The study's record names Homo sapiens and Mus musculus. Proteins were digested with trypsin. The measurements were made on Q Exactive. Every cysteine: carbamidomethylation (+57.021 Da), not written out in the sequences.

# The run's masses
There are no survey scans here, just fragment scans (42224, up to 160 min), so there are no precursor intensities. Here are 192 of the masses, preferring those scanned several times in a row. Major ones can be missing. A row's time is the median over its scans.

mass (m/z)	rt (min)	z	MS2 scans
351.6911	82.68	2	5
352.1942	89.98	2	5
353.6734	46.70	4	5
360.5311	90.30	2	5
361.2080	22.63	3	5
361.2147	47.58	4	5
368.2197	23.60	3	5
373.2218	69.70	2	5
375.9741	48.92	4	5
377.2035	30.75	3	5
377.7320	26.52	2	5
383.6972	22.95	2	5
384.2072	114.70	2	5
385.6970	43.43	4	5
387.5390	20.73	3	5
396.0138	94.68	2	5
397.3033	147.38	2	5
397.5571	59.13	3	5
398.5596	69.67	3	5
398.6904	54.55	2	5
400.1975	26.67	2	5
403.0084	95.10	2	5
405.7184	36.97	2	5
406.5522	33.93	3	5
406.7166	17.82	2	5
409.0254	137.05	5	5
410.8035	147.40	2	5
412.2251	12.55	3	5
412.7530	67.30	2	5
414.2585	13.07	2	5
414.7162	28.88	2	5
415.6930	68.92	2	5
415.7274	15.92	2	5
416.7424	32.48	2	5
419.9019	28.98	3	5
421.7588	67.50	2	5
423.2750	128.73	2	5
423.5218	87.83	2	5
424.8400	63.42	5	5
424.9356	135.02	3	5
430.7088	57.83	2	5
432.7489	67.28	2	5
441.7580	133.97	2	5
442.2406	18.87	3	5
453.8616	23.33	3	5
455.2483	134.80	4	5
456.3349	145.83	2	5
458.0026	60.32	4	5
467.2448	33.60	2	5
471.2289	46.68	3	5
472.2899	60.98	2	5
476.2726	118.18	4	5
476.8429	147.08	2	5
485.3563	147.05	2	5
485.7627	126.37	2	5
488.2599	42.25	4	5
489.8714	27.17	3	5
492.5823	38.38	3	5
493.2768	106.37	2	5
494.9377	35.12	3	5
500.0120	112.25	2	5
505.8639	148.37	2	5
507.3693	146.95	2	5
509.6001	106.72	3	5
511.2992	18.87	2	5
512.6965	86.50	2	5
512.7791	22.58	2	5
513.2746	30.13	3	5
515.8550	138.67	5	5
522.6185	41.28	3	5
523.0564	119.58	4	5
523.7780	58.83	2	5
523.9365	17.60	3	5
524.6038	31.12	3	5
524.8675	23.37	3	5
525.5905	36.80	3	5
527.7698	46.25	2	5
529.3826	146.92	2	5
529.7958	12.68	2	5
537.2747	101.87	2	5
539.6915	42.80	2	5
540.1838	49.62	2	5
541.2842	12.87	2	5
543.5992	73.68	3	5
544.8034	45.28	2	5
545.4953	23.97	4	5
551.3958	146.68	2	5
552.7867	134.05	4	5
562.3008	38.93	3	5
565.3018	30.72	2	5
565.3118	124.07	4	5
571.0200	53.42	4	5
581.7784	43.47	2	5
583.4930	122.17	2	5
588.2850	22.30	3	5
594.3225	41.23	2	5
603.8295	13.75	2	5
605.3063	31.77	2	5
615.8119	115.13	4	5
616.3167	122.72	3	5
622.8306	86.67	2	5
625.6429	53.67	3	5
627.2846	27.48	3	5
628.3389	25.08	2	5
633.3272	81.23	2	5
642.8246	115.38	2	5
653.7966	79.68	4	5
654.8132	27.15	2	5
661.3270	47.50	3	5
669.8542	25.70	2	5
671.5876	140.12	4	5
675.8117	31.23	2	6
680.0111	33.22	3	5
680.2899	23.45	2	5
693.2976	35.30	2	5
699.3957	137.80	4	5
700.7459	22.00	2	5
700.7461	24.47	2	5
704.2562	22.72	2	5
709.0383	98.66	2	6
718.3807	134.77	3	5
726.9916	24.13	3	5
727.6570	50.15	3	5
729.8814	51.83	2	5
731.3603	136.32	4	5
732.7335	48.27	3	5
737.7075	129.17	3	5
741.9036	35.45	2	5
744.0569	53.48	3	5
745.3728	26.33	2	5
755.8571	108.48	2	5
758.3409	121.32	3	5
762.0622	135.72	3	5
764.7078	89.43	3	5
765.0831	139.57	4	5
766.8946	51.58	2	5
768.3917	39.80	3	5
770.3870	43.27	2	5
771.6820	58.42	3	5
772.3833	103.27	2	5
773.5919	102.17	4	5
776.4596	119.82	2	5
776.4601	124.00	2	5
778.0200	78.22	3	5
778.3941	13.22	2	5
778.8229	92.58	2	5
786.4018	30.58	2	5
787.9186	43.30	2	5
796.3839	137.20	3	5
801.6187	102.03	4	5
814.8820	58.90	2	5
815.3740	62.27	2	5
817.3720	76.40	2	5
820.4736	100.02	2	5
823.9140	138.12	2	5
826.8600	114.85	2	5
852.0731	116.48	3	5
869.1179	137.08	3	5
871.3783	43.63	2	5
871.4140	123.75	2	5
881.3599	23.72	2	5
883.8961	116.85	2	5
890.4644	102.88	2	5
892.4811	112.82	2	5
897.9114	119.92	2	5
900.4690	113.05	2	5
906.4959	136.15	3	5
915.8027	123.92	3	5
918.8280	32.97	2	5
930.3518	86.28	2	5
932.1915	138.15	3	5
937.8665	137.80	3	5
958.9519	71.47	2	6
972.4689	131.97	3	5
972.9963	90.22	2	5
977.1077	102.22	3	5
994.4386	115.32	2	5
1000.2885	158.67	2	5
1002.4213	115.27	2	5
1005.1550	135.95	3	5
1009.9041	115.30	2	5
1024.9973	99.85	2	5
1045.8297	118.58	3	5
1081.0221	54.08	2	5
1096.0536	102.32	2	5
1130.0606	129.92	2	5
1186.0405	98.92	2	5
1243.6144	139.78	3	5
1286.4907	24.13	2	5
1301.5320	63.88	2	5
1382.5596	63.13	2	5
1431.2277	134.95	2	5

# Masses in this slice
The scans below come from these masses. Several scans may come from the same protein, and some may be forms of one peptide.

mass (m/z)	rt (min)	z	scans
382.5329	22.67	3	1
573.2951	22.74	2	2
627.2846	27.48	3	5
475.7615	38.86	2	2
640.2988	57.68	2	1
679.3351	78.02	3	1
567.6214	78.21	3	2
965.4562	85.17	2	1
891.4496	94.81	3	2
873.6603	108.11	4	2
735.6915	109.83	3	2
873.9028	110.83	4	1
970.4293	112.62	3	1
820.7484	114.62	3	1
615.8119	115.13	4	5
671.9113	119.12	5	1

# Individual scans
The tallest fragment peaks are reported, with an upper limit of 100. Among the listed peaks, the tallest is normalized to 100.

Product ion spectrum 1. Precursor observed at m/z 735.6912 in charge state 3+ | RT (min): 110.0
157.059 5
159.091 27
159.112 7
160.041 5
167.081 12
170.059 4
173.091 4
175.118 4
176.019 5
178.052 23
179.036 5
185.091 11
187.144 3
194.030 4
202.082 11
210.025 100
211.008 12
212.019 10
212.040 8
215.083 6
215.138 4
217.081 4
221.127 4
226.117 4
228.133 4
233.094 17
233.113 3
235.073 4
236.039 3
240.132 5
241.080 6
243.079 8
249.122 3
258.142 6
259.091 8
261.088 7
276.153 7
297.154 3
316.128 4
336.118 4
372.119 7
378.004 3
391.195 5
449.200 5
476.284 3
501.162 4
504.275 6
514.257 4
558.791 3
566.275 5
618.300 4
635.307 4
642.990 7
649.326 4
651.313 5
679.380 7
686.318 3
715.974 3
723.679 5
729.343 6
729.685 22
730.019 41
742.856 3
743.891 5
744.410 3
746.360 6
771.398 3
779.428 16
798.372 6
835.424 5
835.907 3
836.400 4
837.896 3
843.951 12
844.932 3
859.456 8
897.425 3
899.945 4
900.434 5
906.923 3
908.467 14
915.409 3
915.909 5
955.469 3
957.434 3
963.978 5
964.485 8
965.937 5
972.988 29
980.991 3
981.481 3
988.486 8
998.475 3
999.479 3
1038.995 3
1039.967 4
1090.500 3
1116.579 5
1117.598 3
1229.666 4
Candidate: EMEEEAEKLKELQNEVEK [high, 99%]
Source protein: Polyadenylate-binding protein 2 (PABPN1, Q86U42) (or a close relative)
Annotated peaks:
* 276.153 = y2
* 504.275 = y4
* 618.300 = y5
* 746.360 = y6
* 859.456 = y7
* 988.486 = y8
* 1116.579 = y9
* 558.791 = y9++
* 1229.666 = y10
* 679.380 = y11++
* 743.891 = y12++
* 779.428 = y13++
* 843.951 = y14++
* 908.467 = y15++
* 972.988 = y16++
* 261.088 = b2
* 915.909 = b15++
* 258.142 = y2-H2O
* 729.343 = y6-NH3
* 835.424 = y14-NH3++
* 899.945 = y15-NH3++
* 963.978 = y16-H2O++
* 964.485 = y16-NH3++
* 243.079 = b2-H2O
* 372.119 = b3-H2O
* 501.162 = b4-H2O
* 906.923 = b15-H2O++
* 233.094 = a2
* 729.685 = precursor-H2O+++
* 730.019 = precursor-NH3+++

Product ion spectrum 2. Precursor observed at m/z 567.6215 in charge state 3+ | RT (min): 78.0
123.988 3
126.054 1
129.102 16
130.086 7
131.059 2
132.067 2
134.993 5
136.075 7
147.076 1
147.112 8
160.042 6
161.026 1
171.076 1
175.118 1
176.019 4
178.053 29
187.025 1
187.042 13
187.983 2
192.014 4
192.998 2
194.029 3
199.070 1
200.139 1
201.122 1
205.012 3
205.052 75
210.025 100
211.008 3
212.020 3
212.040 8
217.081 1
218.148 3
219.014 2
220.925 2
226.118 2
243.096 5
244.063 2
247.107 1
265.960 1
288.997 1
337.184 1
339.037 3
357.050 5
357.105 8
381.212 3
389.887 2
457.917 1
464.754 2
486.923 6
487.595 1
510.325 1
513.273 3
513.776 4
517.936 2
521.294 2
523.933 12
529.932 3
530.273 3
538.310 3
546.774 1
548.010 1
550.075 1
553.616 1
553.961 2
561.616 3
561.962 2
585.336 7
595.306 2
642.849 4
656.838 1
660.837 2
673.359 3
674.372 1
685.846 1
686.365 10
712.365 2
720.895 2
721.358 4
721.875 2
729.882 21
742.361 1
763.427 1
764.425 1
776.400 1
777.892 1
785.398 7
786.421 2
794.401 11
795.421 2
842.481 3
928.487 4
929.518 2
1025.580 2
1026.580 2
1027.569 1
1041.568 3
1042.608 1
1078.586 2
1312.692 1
Candidate: [Acetyl]-AESSDKLYRVEYAK [high, 99%]
Source protein: Poly [ADP-ribose] polymerase 1 (PARP1, P09874)
Annotated peaks:
* 147.112 = y1
* 218.148 = y2
* 381.212 = y3
* 928.487 = y7
* 1041.568 = y8
* 521.294 = y8++
* 585.336 = y9++
* 642.849 = y10++
* 686.365 = y11++
* 729.882 = y12++
* 486.923 = y12+++
* 794.401 = y13++
* 243.096 = b2
* 546.774 = b9++
* 742.361 = b12++
* 129.102 = y1-H2O
* 130.086 = y1-NH3
* 200.139 = y2-H2O
* 201.122 = y2-NH3
* 785.398 = y13-H2O++
* 561.616 = precursor-H2O+++
* 136.075 = imm Y

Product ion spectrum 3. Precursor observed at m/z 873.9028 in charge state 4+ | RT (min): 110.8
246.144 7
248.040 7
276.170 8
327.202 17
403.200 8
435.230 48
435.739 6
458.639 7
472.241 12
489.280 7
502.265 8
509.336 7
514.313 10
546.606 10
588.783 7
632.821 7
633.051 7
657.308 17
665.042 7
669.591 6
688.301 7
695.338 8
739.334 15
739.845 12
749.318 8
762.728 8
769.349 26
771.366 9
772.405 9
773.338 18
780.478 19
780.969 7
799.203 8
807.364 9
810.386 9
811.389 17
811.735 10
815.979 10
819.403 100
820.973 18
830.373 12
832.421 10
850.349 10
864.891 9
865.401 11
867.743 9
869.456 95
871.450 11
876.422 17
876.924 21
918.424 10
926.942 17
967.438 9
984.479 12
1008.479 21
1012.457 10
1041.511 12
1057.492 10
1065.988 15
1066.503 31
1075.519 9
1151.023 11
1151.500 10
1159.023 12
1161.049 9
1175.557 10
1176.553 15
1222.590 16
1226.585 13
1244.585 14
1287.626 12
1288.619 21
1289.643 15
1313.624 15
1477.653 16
Candidate: LNVFKN[Deamidated]DQDTWDYTNPNLSGQGDPGSNPNKR [fairly high, 85%]; LN[Deamidated]VFKNDQDTWDYTNPNLSGQGDPGSNPNKR [very low, 10%]
The peaks do not settle the modification site.
Source protein: Heterogeneous nuclear ribonucleoprotein L (HNRNPL, P14866)
Annotated peaks (best match):
* 514.313 = y4
* 772.405 = y7
* 869.456 = y8
* 435.230 = y8++
* 984.479 = y9
* 1041.511 = y10
* 1226.585 = y12
* 1313.624 = y13
* 657.308 = y13++
* 819.403 = y16++
* 546.606 = y16+++
* 876.422 = y17++
* 926.942 = y18++
* 1008.479 = y19++
* 1065.988 = y20++
* 1159.023 = y21++
* 327.202 = b3
* 832.421 = b7
* 1075.519 = b9
* 1176.553 = b10
* 588.783 = b10++
* 1477.653 = b12
* 739.334 = b12++
* 810.386 = y16-H2O++
* 918.424 = y18-NH3++
* 1057.492 = b9-H2O
* 276.170 = internal FK
* 489.280 = internal NVFK
* 876.924 = y17++ iso1

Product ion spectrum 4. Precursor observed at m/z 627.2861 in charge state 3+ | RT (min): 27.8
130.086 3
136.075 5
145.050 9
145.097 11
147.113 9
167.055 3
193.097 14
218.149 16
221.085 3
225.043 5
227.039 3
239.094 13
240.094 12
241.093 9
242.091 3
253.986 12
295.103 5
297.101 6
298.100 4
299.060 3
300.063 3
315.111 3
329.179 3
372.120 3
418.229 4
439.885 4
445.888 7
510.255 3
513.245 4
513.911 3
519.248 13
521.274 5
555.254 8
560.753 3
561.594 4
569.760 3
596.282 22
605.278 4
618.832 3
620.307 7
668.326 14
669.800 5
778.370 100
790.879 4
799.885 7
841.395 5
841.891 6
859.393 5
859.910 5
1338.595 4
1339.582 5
Candidate: unknown

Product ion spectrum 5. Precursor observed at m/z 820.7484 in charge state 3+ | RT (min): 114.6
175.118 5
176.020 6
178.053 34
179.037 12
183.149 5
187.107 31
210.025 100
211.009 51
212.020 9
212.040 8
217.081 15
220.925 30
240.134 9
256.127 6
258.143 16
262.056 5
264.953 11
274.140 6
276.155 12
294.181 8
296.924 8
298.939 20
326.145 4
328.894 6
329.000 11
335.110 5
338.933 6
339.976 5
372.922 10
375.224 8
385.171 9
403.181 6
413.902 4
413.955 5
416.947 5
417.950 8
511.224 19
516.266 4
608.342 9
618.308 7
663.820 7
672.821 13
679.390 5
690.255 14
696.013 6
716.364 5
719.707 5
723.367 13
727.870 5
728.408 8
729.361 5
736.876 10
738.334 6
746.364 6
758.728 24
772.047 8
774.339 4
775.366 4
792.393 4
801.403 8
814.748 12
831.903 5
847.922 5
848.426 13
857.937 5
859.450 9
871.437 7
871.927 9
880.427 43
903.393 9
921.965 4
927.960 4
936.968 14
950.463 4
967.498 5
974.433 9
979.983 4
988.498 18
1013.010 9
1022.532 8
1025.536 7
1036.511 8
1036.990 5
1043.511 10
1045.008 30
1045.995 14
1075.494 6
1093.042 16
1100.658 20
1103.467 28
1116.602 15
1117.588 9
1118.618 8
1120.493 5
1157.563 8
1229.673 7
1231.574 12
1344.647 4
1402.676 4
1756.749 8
Compared with scan 1, the neutral mass is about 255.17 Da heavier. Recurring here: that scan's y2, y5, y6, y7, y8, y9, y10 and y11++. Shifted by that mass, divided by the ion's charge: scan 1's b2 to 516.266 (b4 here), b15++ to 1043.511 (b17++ here).
Candidate: VREMEEEAEKLKELQNEVEK [high, 99%]
Source protein: Polyadenylate-binding protein 2 (PABPN1, Q86U42) (or a close relative)
Annotated peaks:
* 276.155 = y2
* 375.224 = y3
* 618.308 = y5
* 746.364 = y6
* 859.450 = y7
* 988.498 = y8
* 1116.602 = y9
* 1229.673 = y10
* 679.390 = y11++
* 516.266 = b4
* 774.339 = b6
* 903.393 = b7
* 974.433 = b8
* 1103.467 = b9
* 1231.574 = b10
* 1344.647 = b11
* 672.821 = b11++
* 736.876 = b12++
* 801.403 = b13++
* 857.937 = b14++
* 921.965 = b15++
* 1043.511 = b17++
* 1093.042 = b18++
* 1157.563 = b19++
* 258.143 = y2-H2O
* 663.820 = b11-H2O++
* 727.870 = b12-H2O++
* 792.393 = b13-H2O++
* 814.748 = precursor-H2O+++

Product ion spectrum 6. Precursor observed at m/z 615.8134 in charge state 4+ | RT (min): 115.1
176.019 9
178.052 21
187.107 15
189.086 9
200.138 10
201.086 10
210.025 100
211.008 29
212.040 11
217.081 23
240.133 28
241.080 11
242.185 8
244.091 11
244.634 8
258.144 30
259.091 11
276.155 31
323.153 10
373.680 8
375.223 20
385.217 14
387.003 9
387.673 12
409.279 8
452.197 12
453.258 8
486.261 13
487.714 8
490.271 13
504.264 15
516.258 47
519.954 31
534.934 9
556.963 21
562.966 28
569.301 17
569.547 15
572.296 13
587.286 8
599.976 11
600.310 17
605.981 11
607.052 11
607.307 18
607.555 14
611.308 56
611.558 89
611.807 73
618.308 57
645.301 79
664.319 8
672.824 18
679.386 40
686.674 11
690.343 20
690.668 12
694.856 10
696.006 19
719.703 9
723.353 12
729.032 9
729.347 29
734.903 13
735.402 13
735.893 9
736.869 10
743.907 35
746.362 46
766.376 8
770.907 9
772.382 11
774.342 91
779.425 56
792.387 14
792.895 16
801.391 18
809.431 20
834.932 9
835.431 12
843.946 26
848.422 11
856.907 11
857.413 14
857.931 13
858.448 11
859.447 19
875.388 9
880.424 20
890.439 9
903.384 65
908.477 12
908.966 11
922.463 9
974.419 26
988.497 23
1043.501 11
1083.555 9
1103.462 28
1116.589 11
The same neutral mass as scan 5, in a different charge state. Shared peaks include that scan's y2, y3, y5, y6, y7, y8, y9 and y11++.
Candidate: VREMEEEAEKLKELQNEVEK [high, 99%]
Source protein: Polyadenylate-binding protein 2 (PABPN1, Q86U42) (or a close relative)
Annotated peaks:
* 276.155 = y2
* 375.223 = y3
* 504.264 = y4
* 618.308 = y5
* 746.362 = y6
* 859.447 = y7
* 988.497 = y8
* 1116.589 = y9
* 679.386 = y11++
* 453.258 = y11+++
* 743.907 = y12++
* 779.425 = y13++
* 519.954 = y13+++
* 843.946 = y14++
* 562.966 = y14+++
* 605.981 = y15+++
* 385.217 = b3
* 516.258 = b4
* 645.301 = b5
* 323.153 = b5++
* 774.342 = b6
* 387.673 = b6++
* 903.384 = b7
* 452.197 = b7++
* 974.419 = b8
* 487.714 = b8++
* 1103.462 = b9
* 672.824 = b11++
* 736.869 = b12++
* 801.391 = b13++
* 857.931 = b14++
* 572.296 = b14+++
* 1043.501 = b17++
* 696.006 = b17+++
* 729.032 = b18+++
* 258.144 = y2-H2O
* 729.347 = y6-NH3
* 734.903 = y12-H2O++
* 770.907 = y13-NH3++
* 834.932 = y14-H2O++
* 835.431 = y14-NH3++
* 792.387 = b13-H2O++
* 875.388 = a7
* 611.308 = precursor-H2O++++
* 611.558 = precursor-NH3++++
* 201.086 = internal EA
* 241.080 = internal EE-H2O
* 242.185 = internal KL
* 244.091 = internal NE
* 259.091 = internal EE
* 611.807 = precursor-NH3++++ iso1
* 735.402 = y12-H2O++ iso1
* 792.895 = b13-H2O++ iso1

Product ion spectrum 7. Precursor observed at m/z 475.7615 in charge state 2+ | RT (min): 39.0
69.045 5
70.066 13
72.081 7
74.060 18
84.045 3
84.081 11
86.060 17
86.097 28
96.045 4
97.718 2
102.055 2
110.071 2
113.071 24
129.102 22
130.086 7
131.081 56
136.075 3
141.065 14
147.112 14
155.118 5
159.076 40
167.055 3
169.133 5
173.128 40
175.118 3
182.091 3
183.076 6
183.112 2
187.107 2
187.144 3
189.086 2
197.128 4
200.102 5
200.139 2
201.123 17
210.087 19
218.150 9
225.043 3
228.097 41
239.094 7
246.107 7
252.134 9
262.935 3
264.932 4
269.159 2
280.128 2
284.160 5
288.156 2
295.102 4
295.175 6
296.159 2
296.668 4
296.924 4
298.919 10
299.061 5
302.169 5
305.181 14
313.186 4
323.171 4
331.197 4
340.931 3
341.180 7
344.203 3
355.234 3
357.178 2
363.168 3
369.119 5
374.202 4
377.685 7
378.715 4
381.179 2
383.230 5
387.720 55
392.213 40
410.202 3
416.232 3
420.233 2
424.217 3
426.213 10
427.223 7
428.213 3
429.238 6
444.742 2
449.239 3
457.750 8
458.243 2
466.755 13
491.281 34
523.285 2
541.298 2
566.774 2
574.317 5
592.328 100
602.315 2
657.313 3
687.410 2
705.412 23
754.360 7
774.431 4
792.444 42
Candidate: GTTVTVSSAK [high, 99%]
Source protein: Anti-H5N1 hemagglutinin monoclonal anitbody H5M9 heavy chain (U5LP42, Mus musculus)
Annotated peaks:
* 147.112 = y1
* 218.150 = y2
* 305.181 = y3
* 392.213 = y4
* 491.281 = y5
* 592.328 = y6
* 296.668 = y6++
* 792.444 = y8
* 159.076 = b2
* 129.102 = y1-H2O
* 130.086 = y1-NH3
* 200.139 = y2-H2O
* 201.123 = y2-NH3
* 288.156 = y3-NH3
* 374.202 = y4-H2O
* 574.317 = y6-H2O
* 774.431 = y8-H2O
* 387.720 = y8-H2O++
* 141.065 = b2-H2O
* 341.180 = b4-H2O
* 541.298 = b6-H2O
* 131.081 = a2
* 466.755 = precursor-H2O++
* 187.107 = internal VS
* 228.097 = internal SSA-H2O
* 246.107 = internal SSA
* 284.160 = internal TTV-H2O
* 302.169 = internal TTV
* 72.081 = imm V
* 74.060 = imm T
* 84.081 = imm K-NH3

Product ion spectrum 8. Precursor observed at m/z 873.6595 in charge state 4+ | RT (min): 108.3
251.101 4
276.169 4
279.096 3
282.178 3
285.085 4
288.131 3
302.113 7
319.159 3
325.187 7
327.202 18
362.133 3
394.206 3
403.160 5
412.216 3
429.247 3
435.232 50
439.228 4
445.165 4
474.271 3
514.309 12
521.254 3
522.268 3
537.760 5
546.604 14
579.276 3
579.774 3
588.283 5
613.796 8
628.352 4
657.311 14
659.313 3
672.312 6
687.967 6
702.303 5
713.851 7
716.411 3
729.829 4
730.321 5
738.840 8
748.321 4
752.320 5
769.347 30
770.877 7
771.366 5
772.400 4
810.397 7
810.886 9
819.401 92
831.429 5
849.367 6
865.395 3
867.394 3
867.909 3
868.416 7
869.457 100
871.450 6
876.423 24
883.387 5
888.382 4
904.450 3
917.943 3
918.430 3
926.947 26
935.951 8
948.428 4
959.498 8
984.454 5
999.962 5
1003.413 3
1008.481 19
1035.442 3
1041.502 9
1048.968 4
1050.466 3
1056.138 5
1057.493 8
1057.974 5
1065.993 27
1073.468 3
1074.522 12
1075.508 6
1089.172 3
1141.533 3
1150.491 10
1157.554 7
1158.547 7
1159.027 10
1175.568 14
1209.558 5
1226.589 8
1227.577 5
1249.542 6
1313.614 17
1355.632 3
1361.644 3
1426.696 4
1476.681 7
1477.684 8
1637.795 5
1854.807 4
Relative to scan 3, the neutral mass is about 0.97 Da lighter. The peaks in common include scan 3's y13++, y16++, y16+++, y17++, y18++, y19++, y20++ and y21++. Moved by the same mass, divided by the ion's charge: that scan's b7 to 831.429, b10 to 1175.568, b10++ to 588.283, b12 to 1476.681, b12++ to 738.840.
Candidate: LNVFKNDQDTWDYTNPNLSGQGDPGSNPNKR [high, 99%]
Source protein: Heterogeneous nuclear ribonucleoprotein L (HNRNPL, P14866)
Annotated peaks:
* 514.309 = y4
* 628.352 = y5
* 772.400 = y7
* 869.457 = y8
* 435.232 = y8++
* 1041.502 = y10
* 521.254 = y10++
* 1226.589 = y12
* 613.796 = y12++
* 1313.614 = y13
* 657.311 = y13++
* 1426.696 = y14
* 713.851 = y14++
* 770.877 = y15++
* 1637.795 = y16
* 819.401 = y16++
* 546.604 = y16+++
* 876.423 = y17++
* 926.947 = y18++
* 1008.481 = y19++
* 1065.993 = y20++
* 1159.027 = y21++
* 1209.558 = y22++
* 327.202 = b3
* 474.271 = b4
* 716.411 = b6
* 831.429 = b7
* 959.498 = b8
* 1074.522 = b9
* 537.760 = b9++
* 1175.568 = b10
* 588.283 = b10++
* 1361.644 = b11
* 1476.681 = b12
* 738.840 = b12++
* 1854.807 = b15
* 810.397 = y16-H2O++
* 810.886 = y16-NH3++
* 867.909 = y17-NH3++
* 917.943 = y18-H2O++
* 918.430 = y18-NH3++
* 999.962 = y19-NH3++
* 1057.493 = b9-NH3
* 1157.554 = b10-H2O
* 1158.547 = b10-NH3
* 579.276 = b10-H2O++
* 579.774 = b10-NH3++
* 729.829 = b12-H2O++
* 730.321 = b12-NH3++
* 251.101 = internal DY-CO
* 276.169 = internal FK
* 279.096 = internal DY
* 288.131 = internal TW
* 302.113 = internal WD
* 325.187 = internal PNL
* 403.160 = internal DTW
* 412.216 = internal PNLS
* 439.228 = internal NPNL
* 868.416 = y17-NH3++ iso1
* 1477.684 = b12 iso1

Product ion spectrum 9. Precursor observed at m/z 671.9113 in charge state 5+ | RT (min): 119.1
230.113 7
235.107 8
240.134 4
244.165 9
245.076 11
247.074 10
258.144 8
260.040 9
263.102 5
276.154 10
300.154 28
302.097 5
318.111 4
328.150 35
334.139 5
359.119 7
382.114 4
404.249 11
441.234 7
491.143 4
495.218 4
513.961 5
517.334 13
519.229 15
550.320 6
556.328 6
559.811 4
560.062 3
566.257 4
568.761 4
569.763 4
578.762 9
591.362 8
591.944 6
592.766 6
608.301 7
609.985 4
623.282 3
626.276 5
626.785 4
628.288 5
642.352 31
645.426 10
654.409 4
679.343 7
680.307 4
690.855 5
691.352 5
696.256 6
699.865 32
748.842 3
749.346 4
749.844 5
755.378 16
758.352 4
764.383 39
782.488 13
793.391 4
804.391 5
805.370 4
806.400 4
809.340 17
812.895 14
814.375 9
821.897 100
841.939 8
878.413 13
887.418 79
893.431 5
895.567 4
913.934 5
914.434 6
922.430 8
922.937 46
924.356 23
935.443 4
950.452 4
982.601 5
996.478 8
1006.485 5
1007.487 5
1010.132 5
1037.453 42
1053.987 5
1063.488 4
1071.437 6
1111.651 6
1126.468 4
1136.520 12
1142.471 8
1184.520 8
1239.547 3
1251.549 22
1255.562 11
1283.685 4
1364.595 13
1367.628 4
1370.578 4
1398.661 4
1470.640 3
Candidate: [Acetyl]-ADVLDLHEAGGEDFAMDEDGDESIHKLKEK [high, 99%]
Source protein: RNA-binding protein 8A (RBM8A, Q9Y5S9)
Annotated peaks:
* 276.154 = y2
* 404.249 = y3
* 517.334 = y4
* 645.426 = y5
* 782.488 = y6
* 895.567 = y7
* 982.601 = y8
* 1111.651 = y9
* 556.328 = y9++
* 1283.685 = y11
* 642.352 = y11++
* 699.865 = y12++
* 764.383 = y13++
* 821.897 = y14++
* 887.418 = y15++
* 591.944 = y15+++
* 922.937 = y16++
* 996.478 = y17++
* 1053.987 = y18++
* 1010.132 = y27+++
* 328.150 = b3
* 441.234 = b4
* 806.400 = b7
* 935.443 = b8
* 1006.485 = b9
* 1364.595 = b13
* 258.144 = y2-H2O
* 690.855 = y12-H2O++
* 691.352 = y12-NH3++
* 755.378 = y13-H2O++
* 812.895 = y14-H2O++
* 878.413 = y15-H2O++
* 913.934 = y16-H2O++
* 914.434 = y16-NH3++
* 300.154 = a3
* 235.107 = internal DF-CO
* 245.076 = internal ED
* 247.074 = internal MD
* 263.102 = internal DF
* 302.097 = internal GED
* 318.111 = internal AMD
* 334.139 = internal DFA
* 359.119 = internal GGED
* 491.143 = internal MDED
* 495.218 = internal DLHE
* 1007.487 = b9 iso1

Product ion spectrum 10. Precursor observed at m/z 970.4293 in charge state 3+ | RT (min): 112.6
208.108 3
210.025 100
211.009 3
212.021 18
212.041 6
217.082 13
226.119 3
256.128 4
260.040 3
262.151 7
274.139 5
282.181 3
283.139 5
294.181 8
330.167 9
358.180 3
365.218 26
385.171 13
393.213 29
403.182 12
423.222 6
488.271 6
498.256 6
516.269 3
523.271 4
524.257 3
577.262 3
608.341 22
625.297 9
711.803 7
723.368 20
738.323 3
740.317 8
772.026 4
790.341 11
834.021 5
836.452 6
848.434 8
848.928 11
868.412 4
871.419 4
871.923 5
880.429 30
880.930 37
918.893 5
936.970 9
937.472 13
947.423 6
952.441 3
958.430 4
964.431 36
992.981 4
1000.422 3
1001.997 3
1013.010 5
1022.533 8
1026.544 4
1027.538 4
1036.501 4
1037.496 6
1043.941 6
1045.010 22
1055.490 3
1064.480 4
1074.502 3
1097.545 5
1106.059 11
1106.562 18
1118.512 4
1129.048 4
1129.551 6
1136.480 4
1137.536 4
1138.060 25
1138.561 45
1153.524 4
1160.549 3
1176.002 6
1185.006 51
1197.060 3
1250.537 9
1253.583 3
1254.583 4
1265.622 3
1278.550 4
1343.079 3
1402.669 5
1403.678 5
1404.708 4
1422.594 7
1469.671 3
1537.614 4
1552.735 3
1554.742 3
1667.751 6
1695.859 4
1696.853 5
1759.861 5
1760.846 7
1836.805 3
Candidate: QPAIMPGQSYGLEDGSCSYKDFSESR [high, 99%]
Source protein: Heterogeneous nuclear ribonucleoprotein L (HNRNPL, P14866)
Annotated peaks:
* 262.151 = y2
* 625.297 = y5
* 740.317 = y6
* 868.412 = y7
* 1118.512 = y9
* 1278.550 = y10
* 1422.594 = y12
* 711.803 = y12++
* 1537.614 = y13
* 918.893 = y16++
* 1000.422 = y17++
* 1043.941 = y18++
* 1136.480 = y20++
* 1185.006 = y21++
* 1250.537 = y22++
* 226.119 = b2
* 1176.002 = y21-H2O++
* 208.108 = b2-H2O
* 393.213 = b4-NH3
* 523.271 = b5-H2O
* 524.257 = b5-NH3
* 1055.490 = b10-H2O
* 1469.671 = b14-H2O
* 964.431 = precursor-H2O+++
* 282.181 = internal PAI
* 283.139 = internal PGQ

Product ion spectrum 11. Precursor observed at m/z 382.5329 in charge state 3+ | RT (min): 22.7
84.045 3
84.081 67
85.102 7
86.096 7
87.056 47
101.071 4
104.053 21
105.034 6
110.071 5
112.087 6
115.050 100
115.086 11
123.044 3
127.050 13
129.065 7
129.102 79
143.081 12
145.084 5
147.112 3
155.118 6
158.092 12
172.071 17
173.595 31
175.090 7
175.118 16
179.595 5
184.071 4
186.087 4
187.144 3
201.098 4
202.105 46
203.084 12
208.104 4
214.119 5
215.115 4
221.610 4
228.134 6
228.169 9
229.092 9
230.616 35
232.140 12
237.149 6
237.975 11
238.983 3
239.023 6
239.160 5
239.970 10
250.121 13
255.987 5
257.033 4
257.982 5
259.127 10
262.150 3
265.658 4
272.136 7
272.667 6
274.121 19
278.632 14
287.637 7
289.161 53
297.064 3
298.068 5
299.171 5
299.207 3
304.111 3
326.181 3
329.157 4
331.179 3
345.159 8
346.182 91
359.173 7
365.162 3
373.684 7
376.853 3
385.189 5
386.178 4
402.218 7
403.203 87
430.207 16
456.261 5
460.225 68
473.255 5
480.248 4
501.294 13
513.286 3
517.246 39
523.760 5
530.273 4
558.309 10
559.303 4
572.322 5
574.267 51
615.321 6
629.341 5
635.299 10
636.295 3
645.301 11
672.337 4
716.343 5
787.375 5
Candidate: VKMAAAGGGGGGGR [high, 99%]
Source protein: Heterogeneous nuclear ribonucleoprotein L (HNRNPL, P14866)
Annotated peaks:
* 175.118 = y1
* 232.140 = y2
* 289.161 = y3
* 145.084 = y3++
* 346.182 = y4
* 173.595 = y4++
* 403.203 = y5
* 202.105 = y5++
* 460.225 = y6
* 230.616 = y6++
* 517.246 = y7
* 259.127 = y7++
* 574.267 = y8
* 287.637 = y8++
* 645.301 = y9
* 716.343 = y10
* 787.375 = y11
* 523.760 = y13++
* 228.169 = b2
* 572.322 = b6
* 629.341 = b7
* 158.092 = y1-NH3
* 215.115 = y2-NH3
* 272.136 = y3-NH3
* 329.157 = y4-NH3
* 386.178 = y5-NH3
* 376.853 = precursor-NH3+++
* 87.056 = internal GG-CO
* 101.071 = internal AG-CO
* 115.050 = internal GG
* 115.086 = internal AA-CO
* 129.065 = internal AG
* 143.081 = internal AA
* 172.071 = internal GGG
* 175.090 = internal MA-CO
* 186.087 = internal AGG
* 203.084 = internal MA
* 214.119 = internal AAA
* 229.092 = internal GGGG
* 274.121 = internal MAA
* 331.179 = internal KMA
* 345.159 = internal MAAA
* 402.218 = internal KMAA
* 84.081 = imm K-NH3
* 104.053 = imm M
* 112.087 = imm R-NH3

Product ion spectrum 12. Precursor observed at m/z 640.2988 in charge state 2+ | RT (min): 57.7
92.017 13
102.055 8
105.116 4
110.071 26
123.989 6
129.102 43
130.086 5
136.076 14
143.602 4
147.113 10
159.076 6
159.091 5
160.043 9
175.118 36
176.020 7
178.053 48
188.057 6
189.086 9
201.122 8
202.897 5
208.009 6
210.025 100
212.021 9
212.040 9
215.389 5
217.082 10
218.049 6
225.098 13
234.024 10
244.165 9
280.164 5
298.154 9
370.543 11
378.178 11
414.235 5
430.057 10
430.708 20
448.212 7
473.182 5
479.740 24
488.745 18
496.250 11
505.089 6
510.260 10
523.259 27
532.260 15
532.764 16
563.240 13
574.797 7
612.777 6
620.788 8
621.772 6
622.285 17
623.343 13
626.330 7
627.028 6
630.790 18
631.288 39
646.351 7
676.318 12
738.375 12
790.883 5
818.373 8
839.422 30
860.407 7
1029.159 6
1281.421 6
Candidate: SESHTDLTFSR [fairly high, 95%]
Source protein: NF-kappa-B-repressing factor (NKRF, O15226)
Annotated peaks:
* 175.118 = y1
* 510.260 = y4
* 623.343 = y5
* 738.375 = y6
* 839.422 = y7
* 488.745 = y8++
* 532.260 = y9++
* 217.082 = b2
* 479.740 = y8-H2O++
* 523.259 = y9-H2O++
* 189.086 = a2
* 631.288 = precursor-H2O++
* 102.055 = imm E
* 110.071 = imm H
* 532.764 = y9++ iso1

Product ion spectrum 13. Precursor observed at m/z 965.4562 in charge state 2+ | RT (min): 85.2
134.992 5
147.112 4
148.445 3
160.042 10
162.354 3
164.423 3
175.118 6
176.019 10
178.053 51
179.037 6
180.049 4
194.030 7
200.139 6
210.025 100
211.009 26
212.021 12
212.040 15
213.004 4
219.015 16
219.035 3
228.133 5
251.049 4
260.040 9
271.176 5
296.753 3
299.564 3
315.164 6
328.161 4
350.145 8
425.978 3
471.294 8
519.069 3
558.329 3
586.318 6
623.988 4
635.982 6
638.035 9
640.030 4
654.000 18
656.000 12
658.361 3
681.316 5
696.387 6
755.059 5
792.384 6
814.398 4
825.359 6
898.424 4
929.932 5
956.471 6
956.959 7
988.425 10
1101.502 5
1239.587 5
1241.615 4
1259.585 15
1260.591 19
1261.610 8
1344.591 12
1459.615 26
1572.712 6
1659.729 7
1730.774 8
Candidate: AKASLN[Deamidated]GADIYSGCCTLK [high, 99%]
Source protein: Heterogeneous nuclear ribonucleoprotein L (HNRNPL, P14866)
Annotated peaks:
* 147.112 = y1
* 681.316 = y5
* 825.359 = y7
* 988.425 = y8
* 1101.502 = y9
* 1344.591 = y12
* 1459.615 = y13
* 1572.712 = y14
* 1659.729 = y15
* 1730.774 = y16
* 929.932 = y17++
* 200.139 = b2
* 271.176 = b3
* 471.294 = b5
* 586.318 = b6

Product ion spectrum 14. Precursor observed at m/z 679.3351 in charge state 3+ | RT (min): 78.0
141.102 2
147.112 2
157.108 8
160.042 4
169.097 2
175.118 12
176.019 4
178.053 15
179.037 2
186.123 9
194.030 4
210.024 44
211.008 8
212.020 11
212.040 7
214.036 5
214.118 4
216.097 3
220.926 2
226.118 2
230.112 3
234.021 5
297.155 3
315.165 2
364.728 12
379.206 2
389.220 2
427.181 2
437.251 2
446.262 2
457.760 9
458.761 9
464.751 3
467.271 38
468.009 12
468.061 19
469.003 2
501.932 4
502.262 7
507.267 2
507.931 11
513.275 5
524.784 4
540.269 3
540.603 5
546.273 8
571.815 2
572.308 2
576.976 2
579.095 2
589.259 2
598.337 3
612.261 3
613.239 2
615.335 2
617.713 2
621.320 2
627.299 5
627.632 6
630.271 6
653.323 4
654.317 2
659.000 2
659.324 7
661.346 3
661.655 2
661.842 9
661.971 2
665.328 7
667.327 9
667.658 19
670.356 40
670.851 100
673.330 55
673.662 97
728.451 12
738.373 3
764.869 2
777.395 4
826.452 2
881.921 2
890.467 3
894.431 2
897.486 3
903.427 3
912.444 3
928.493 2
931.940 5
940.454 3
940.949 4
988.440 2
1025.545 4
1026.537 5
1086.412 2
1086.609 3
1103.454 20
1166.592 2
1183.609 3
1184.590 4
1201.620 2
Candidate: NVADDTRSEDLRREFGR [fairly high, 90%]
Source protein: Serine/arginine-rich splicing factor 10 (SRSF10, O75494)
Annotated peaks:
* 175.118 = y1
* 379.206 = y3
* 467.271 = y7++
* 524.784 = y8++
* 214.118 = b2
* 1103.454 = b10
* 764.869 = b13++
* 157.108 = y1-H2O
* 458.761 = y7-NH3++
* 903.427 = y15-NH3++
* 186.123 = a2
* 673.330 = precursor-H2O+++
* 673.662 = precursor-NH3+++

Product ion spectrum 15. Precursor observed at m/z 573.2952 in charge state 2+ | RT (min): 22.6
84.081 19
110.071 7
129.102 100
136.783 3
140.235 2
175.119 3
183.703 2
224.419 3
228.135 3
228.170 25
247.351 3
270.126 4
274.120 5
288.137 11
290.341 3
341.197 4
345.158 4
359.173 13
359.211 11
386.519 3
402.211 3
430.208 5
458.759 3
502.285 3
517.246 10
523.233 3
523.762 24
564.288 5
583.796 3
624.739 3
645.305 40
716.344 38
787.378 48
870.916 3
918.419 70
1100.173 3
Same neutral mass as scan 11, in a different charge state and at about the same time. The peaks in common include that scan's b2, y1, y7, y9, y10, y11 and y13++.
Candidate: VKMAAAGGGGGGGR [high, 99%]
Source protein: Heterogeneous nuclear ribonucleoprotein L (HNRNPL, P14866)
Annotated peaks:
* 175.119 = y1
* 517.246 = y7
* 645.305 = y9
* 716.344 = y10
* 787.378 = y11
* 918.419 = y12
* 523.762 = y13++
* 228.170 = b2
* 359.211 = b3
* 341.197 = b3-H2O
* 564.288 = precursor-H2O++
* 274.120 = internal MAA
* 345.158 = internal MAAA
* 84.081 = imm K-NH3

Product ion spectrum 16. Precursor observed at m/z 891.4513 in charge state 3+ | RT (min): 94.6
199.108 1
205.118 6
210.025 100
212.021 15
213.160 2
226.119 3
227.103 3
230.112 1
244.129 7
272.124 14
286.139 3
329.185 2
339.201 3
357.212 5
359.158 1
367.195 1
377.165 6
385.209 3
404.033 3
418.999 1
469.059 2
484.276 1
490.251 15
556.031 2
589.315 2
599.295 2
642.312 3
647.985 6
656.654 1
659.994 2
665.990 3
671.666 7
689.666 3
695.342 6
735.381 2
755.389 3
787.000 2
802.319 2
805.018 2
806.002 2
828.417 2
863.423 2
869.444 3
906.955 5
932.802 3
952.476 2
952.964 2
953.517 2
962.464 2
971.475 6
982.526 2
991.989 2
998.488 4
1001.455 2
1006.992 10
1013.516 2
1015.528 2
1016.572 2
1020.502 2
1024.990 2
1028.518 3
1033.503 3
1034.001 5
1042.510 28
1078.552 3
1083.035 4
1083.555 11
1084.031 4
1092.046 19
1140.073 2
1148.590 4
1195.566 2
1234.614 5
Candidate: TPGEEKINTLKEENTQEAAVLN[Deamidated]GVS [high, 98%]
Source protein: RNA-binding protein FXR1 (FXR1, P51114)
Annotated peaks:
* 205.118 = y2
* 377.165 = y4
* 490.251 = y5
* 589.315 = y6
* 199.108 = b2
* 642.312 = b6
* 755.389 = b7
* 869.444 = b8
* 1083.555 = b10
* 735.381 = b13++
* 906.955 = b16++
* 971.475 = b17++
* 1006.992 = b18++
* 1042.510 = b19++
* 1092.046 = b20++
* 1148.590 = b21++
* 1234.614 = b23++
* 244.129 = y3-H2O
* 359.158 = y4-H2O
* 952.476 = b9-H2O
* 962.464 = b17-H2O++
* 998.488 = b18-NH3++
* 1033.503 = b19-H2O++
* 1034.001 = b19-NH3++
* 1083.035 = b20-H2O++
* 1140.073 = b21-NH3++
* 272.124 = internal EAA
* 286.139 = internal LN[Deamidated]G
* 329.185 = internal INT
* 385.209 = internal VLN[Deamidated]G

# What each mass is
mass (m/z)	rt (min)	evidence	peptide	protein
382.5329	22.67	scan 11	VKMAAAGGGGGGGR	HNRNPL
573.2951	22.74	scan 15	VKMAAAGGGGGGGR	HNRNPL
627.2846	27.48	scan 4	unknown	-
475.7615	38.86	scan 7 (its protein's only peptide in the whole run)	GTTVTVSSAK	Anti-H5N1 hemagglutinin monoclonal anitbody H5M9 heavy chain (U5LP42) (rests on one peptide)
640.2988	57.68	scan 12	SESHTDLTFSR	NKRF
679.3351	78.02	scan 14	NVADDTRSEDLRREFGR	SRSF10
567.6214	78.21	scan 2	[Acetyl]-AESSDKLYRVEYAK	PARP1
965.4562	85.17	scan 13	AKASLN[Deamidated]GADIYSGCCTLK	HNRNPL
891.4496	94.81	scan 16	TPGEEKINTLKEENTQEAAVLN[Deamidated]GVS	FXR1
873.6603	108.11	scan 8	LNVFKNDQDTWDYTNPNLSGQGDPGSNPNKR	HNRNPL
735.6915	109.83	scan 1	EMEEEAEKLKELQNEVEK	PABPN1 (or a close relative)
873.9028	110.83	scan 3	LNVFKN[Deamidated]DQDTWDYTNPNLSGQGDPGSNPNKR (site uncertain)	HNRNPL
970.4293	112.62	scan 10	QPAIMPGQSYGLEDGSCSYKDFSESR	HNRNPL
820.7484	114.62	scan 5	VREMEEEAEKLKELQNEVEK	PABPN1 (or a close relative)
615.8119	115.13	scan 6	VREMEEEAEKLKELQNEVEK	PABPN1 (or a close relative)
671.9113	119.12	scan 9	[Acetyl]-ADVLDLHEAGGEDFAMDEDGDESIHKLKEK	RBM8A

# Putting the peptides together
- Scans 1, 5 and 6: 2 peptides of Polyadenylate-binding protein 2 (PABPN1, Q86U42). These scans cover residues 126-145 of its 306 residues. Each could also come from a close relative.
- Scans 3, 8, 10, 11, 13 and 15: 4 peptides of Heterogeneous nuclear ribonucleoprotein L (HNRNPL, P14866). These scans cover residues 33-46, 247-264, 273-303 and 456-481 of its 589 residues.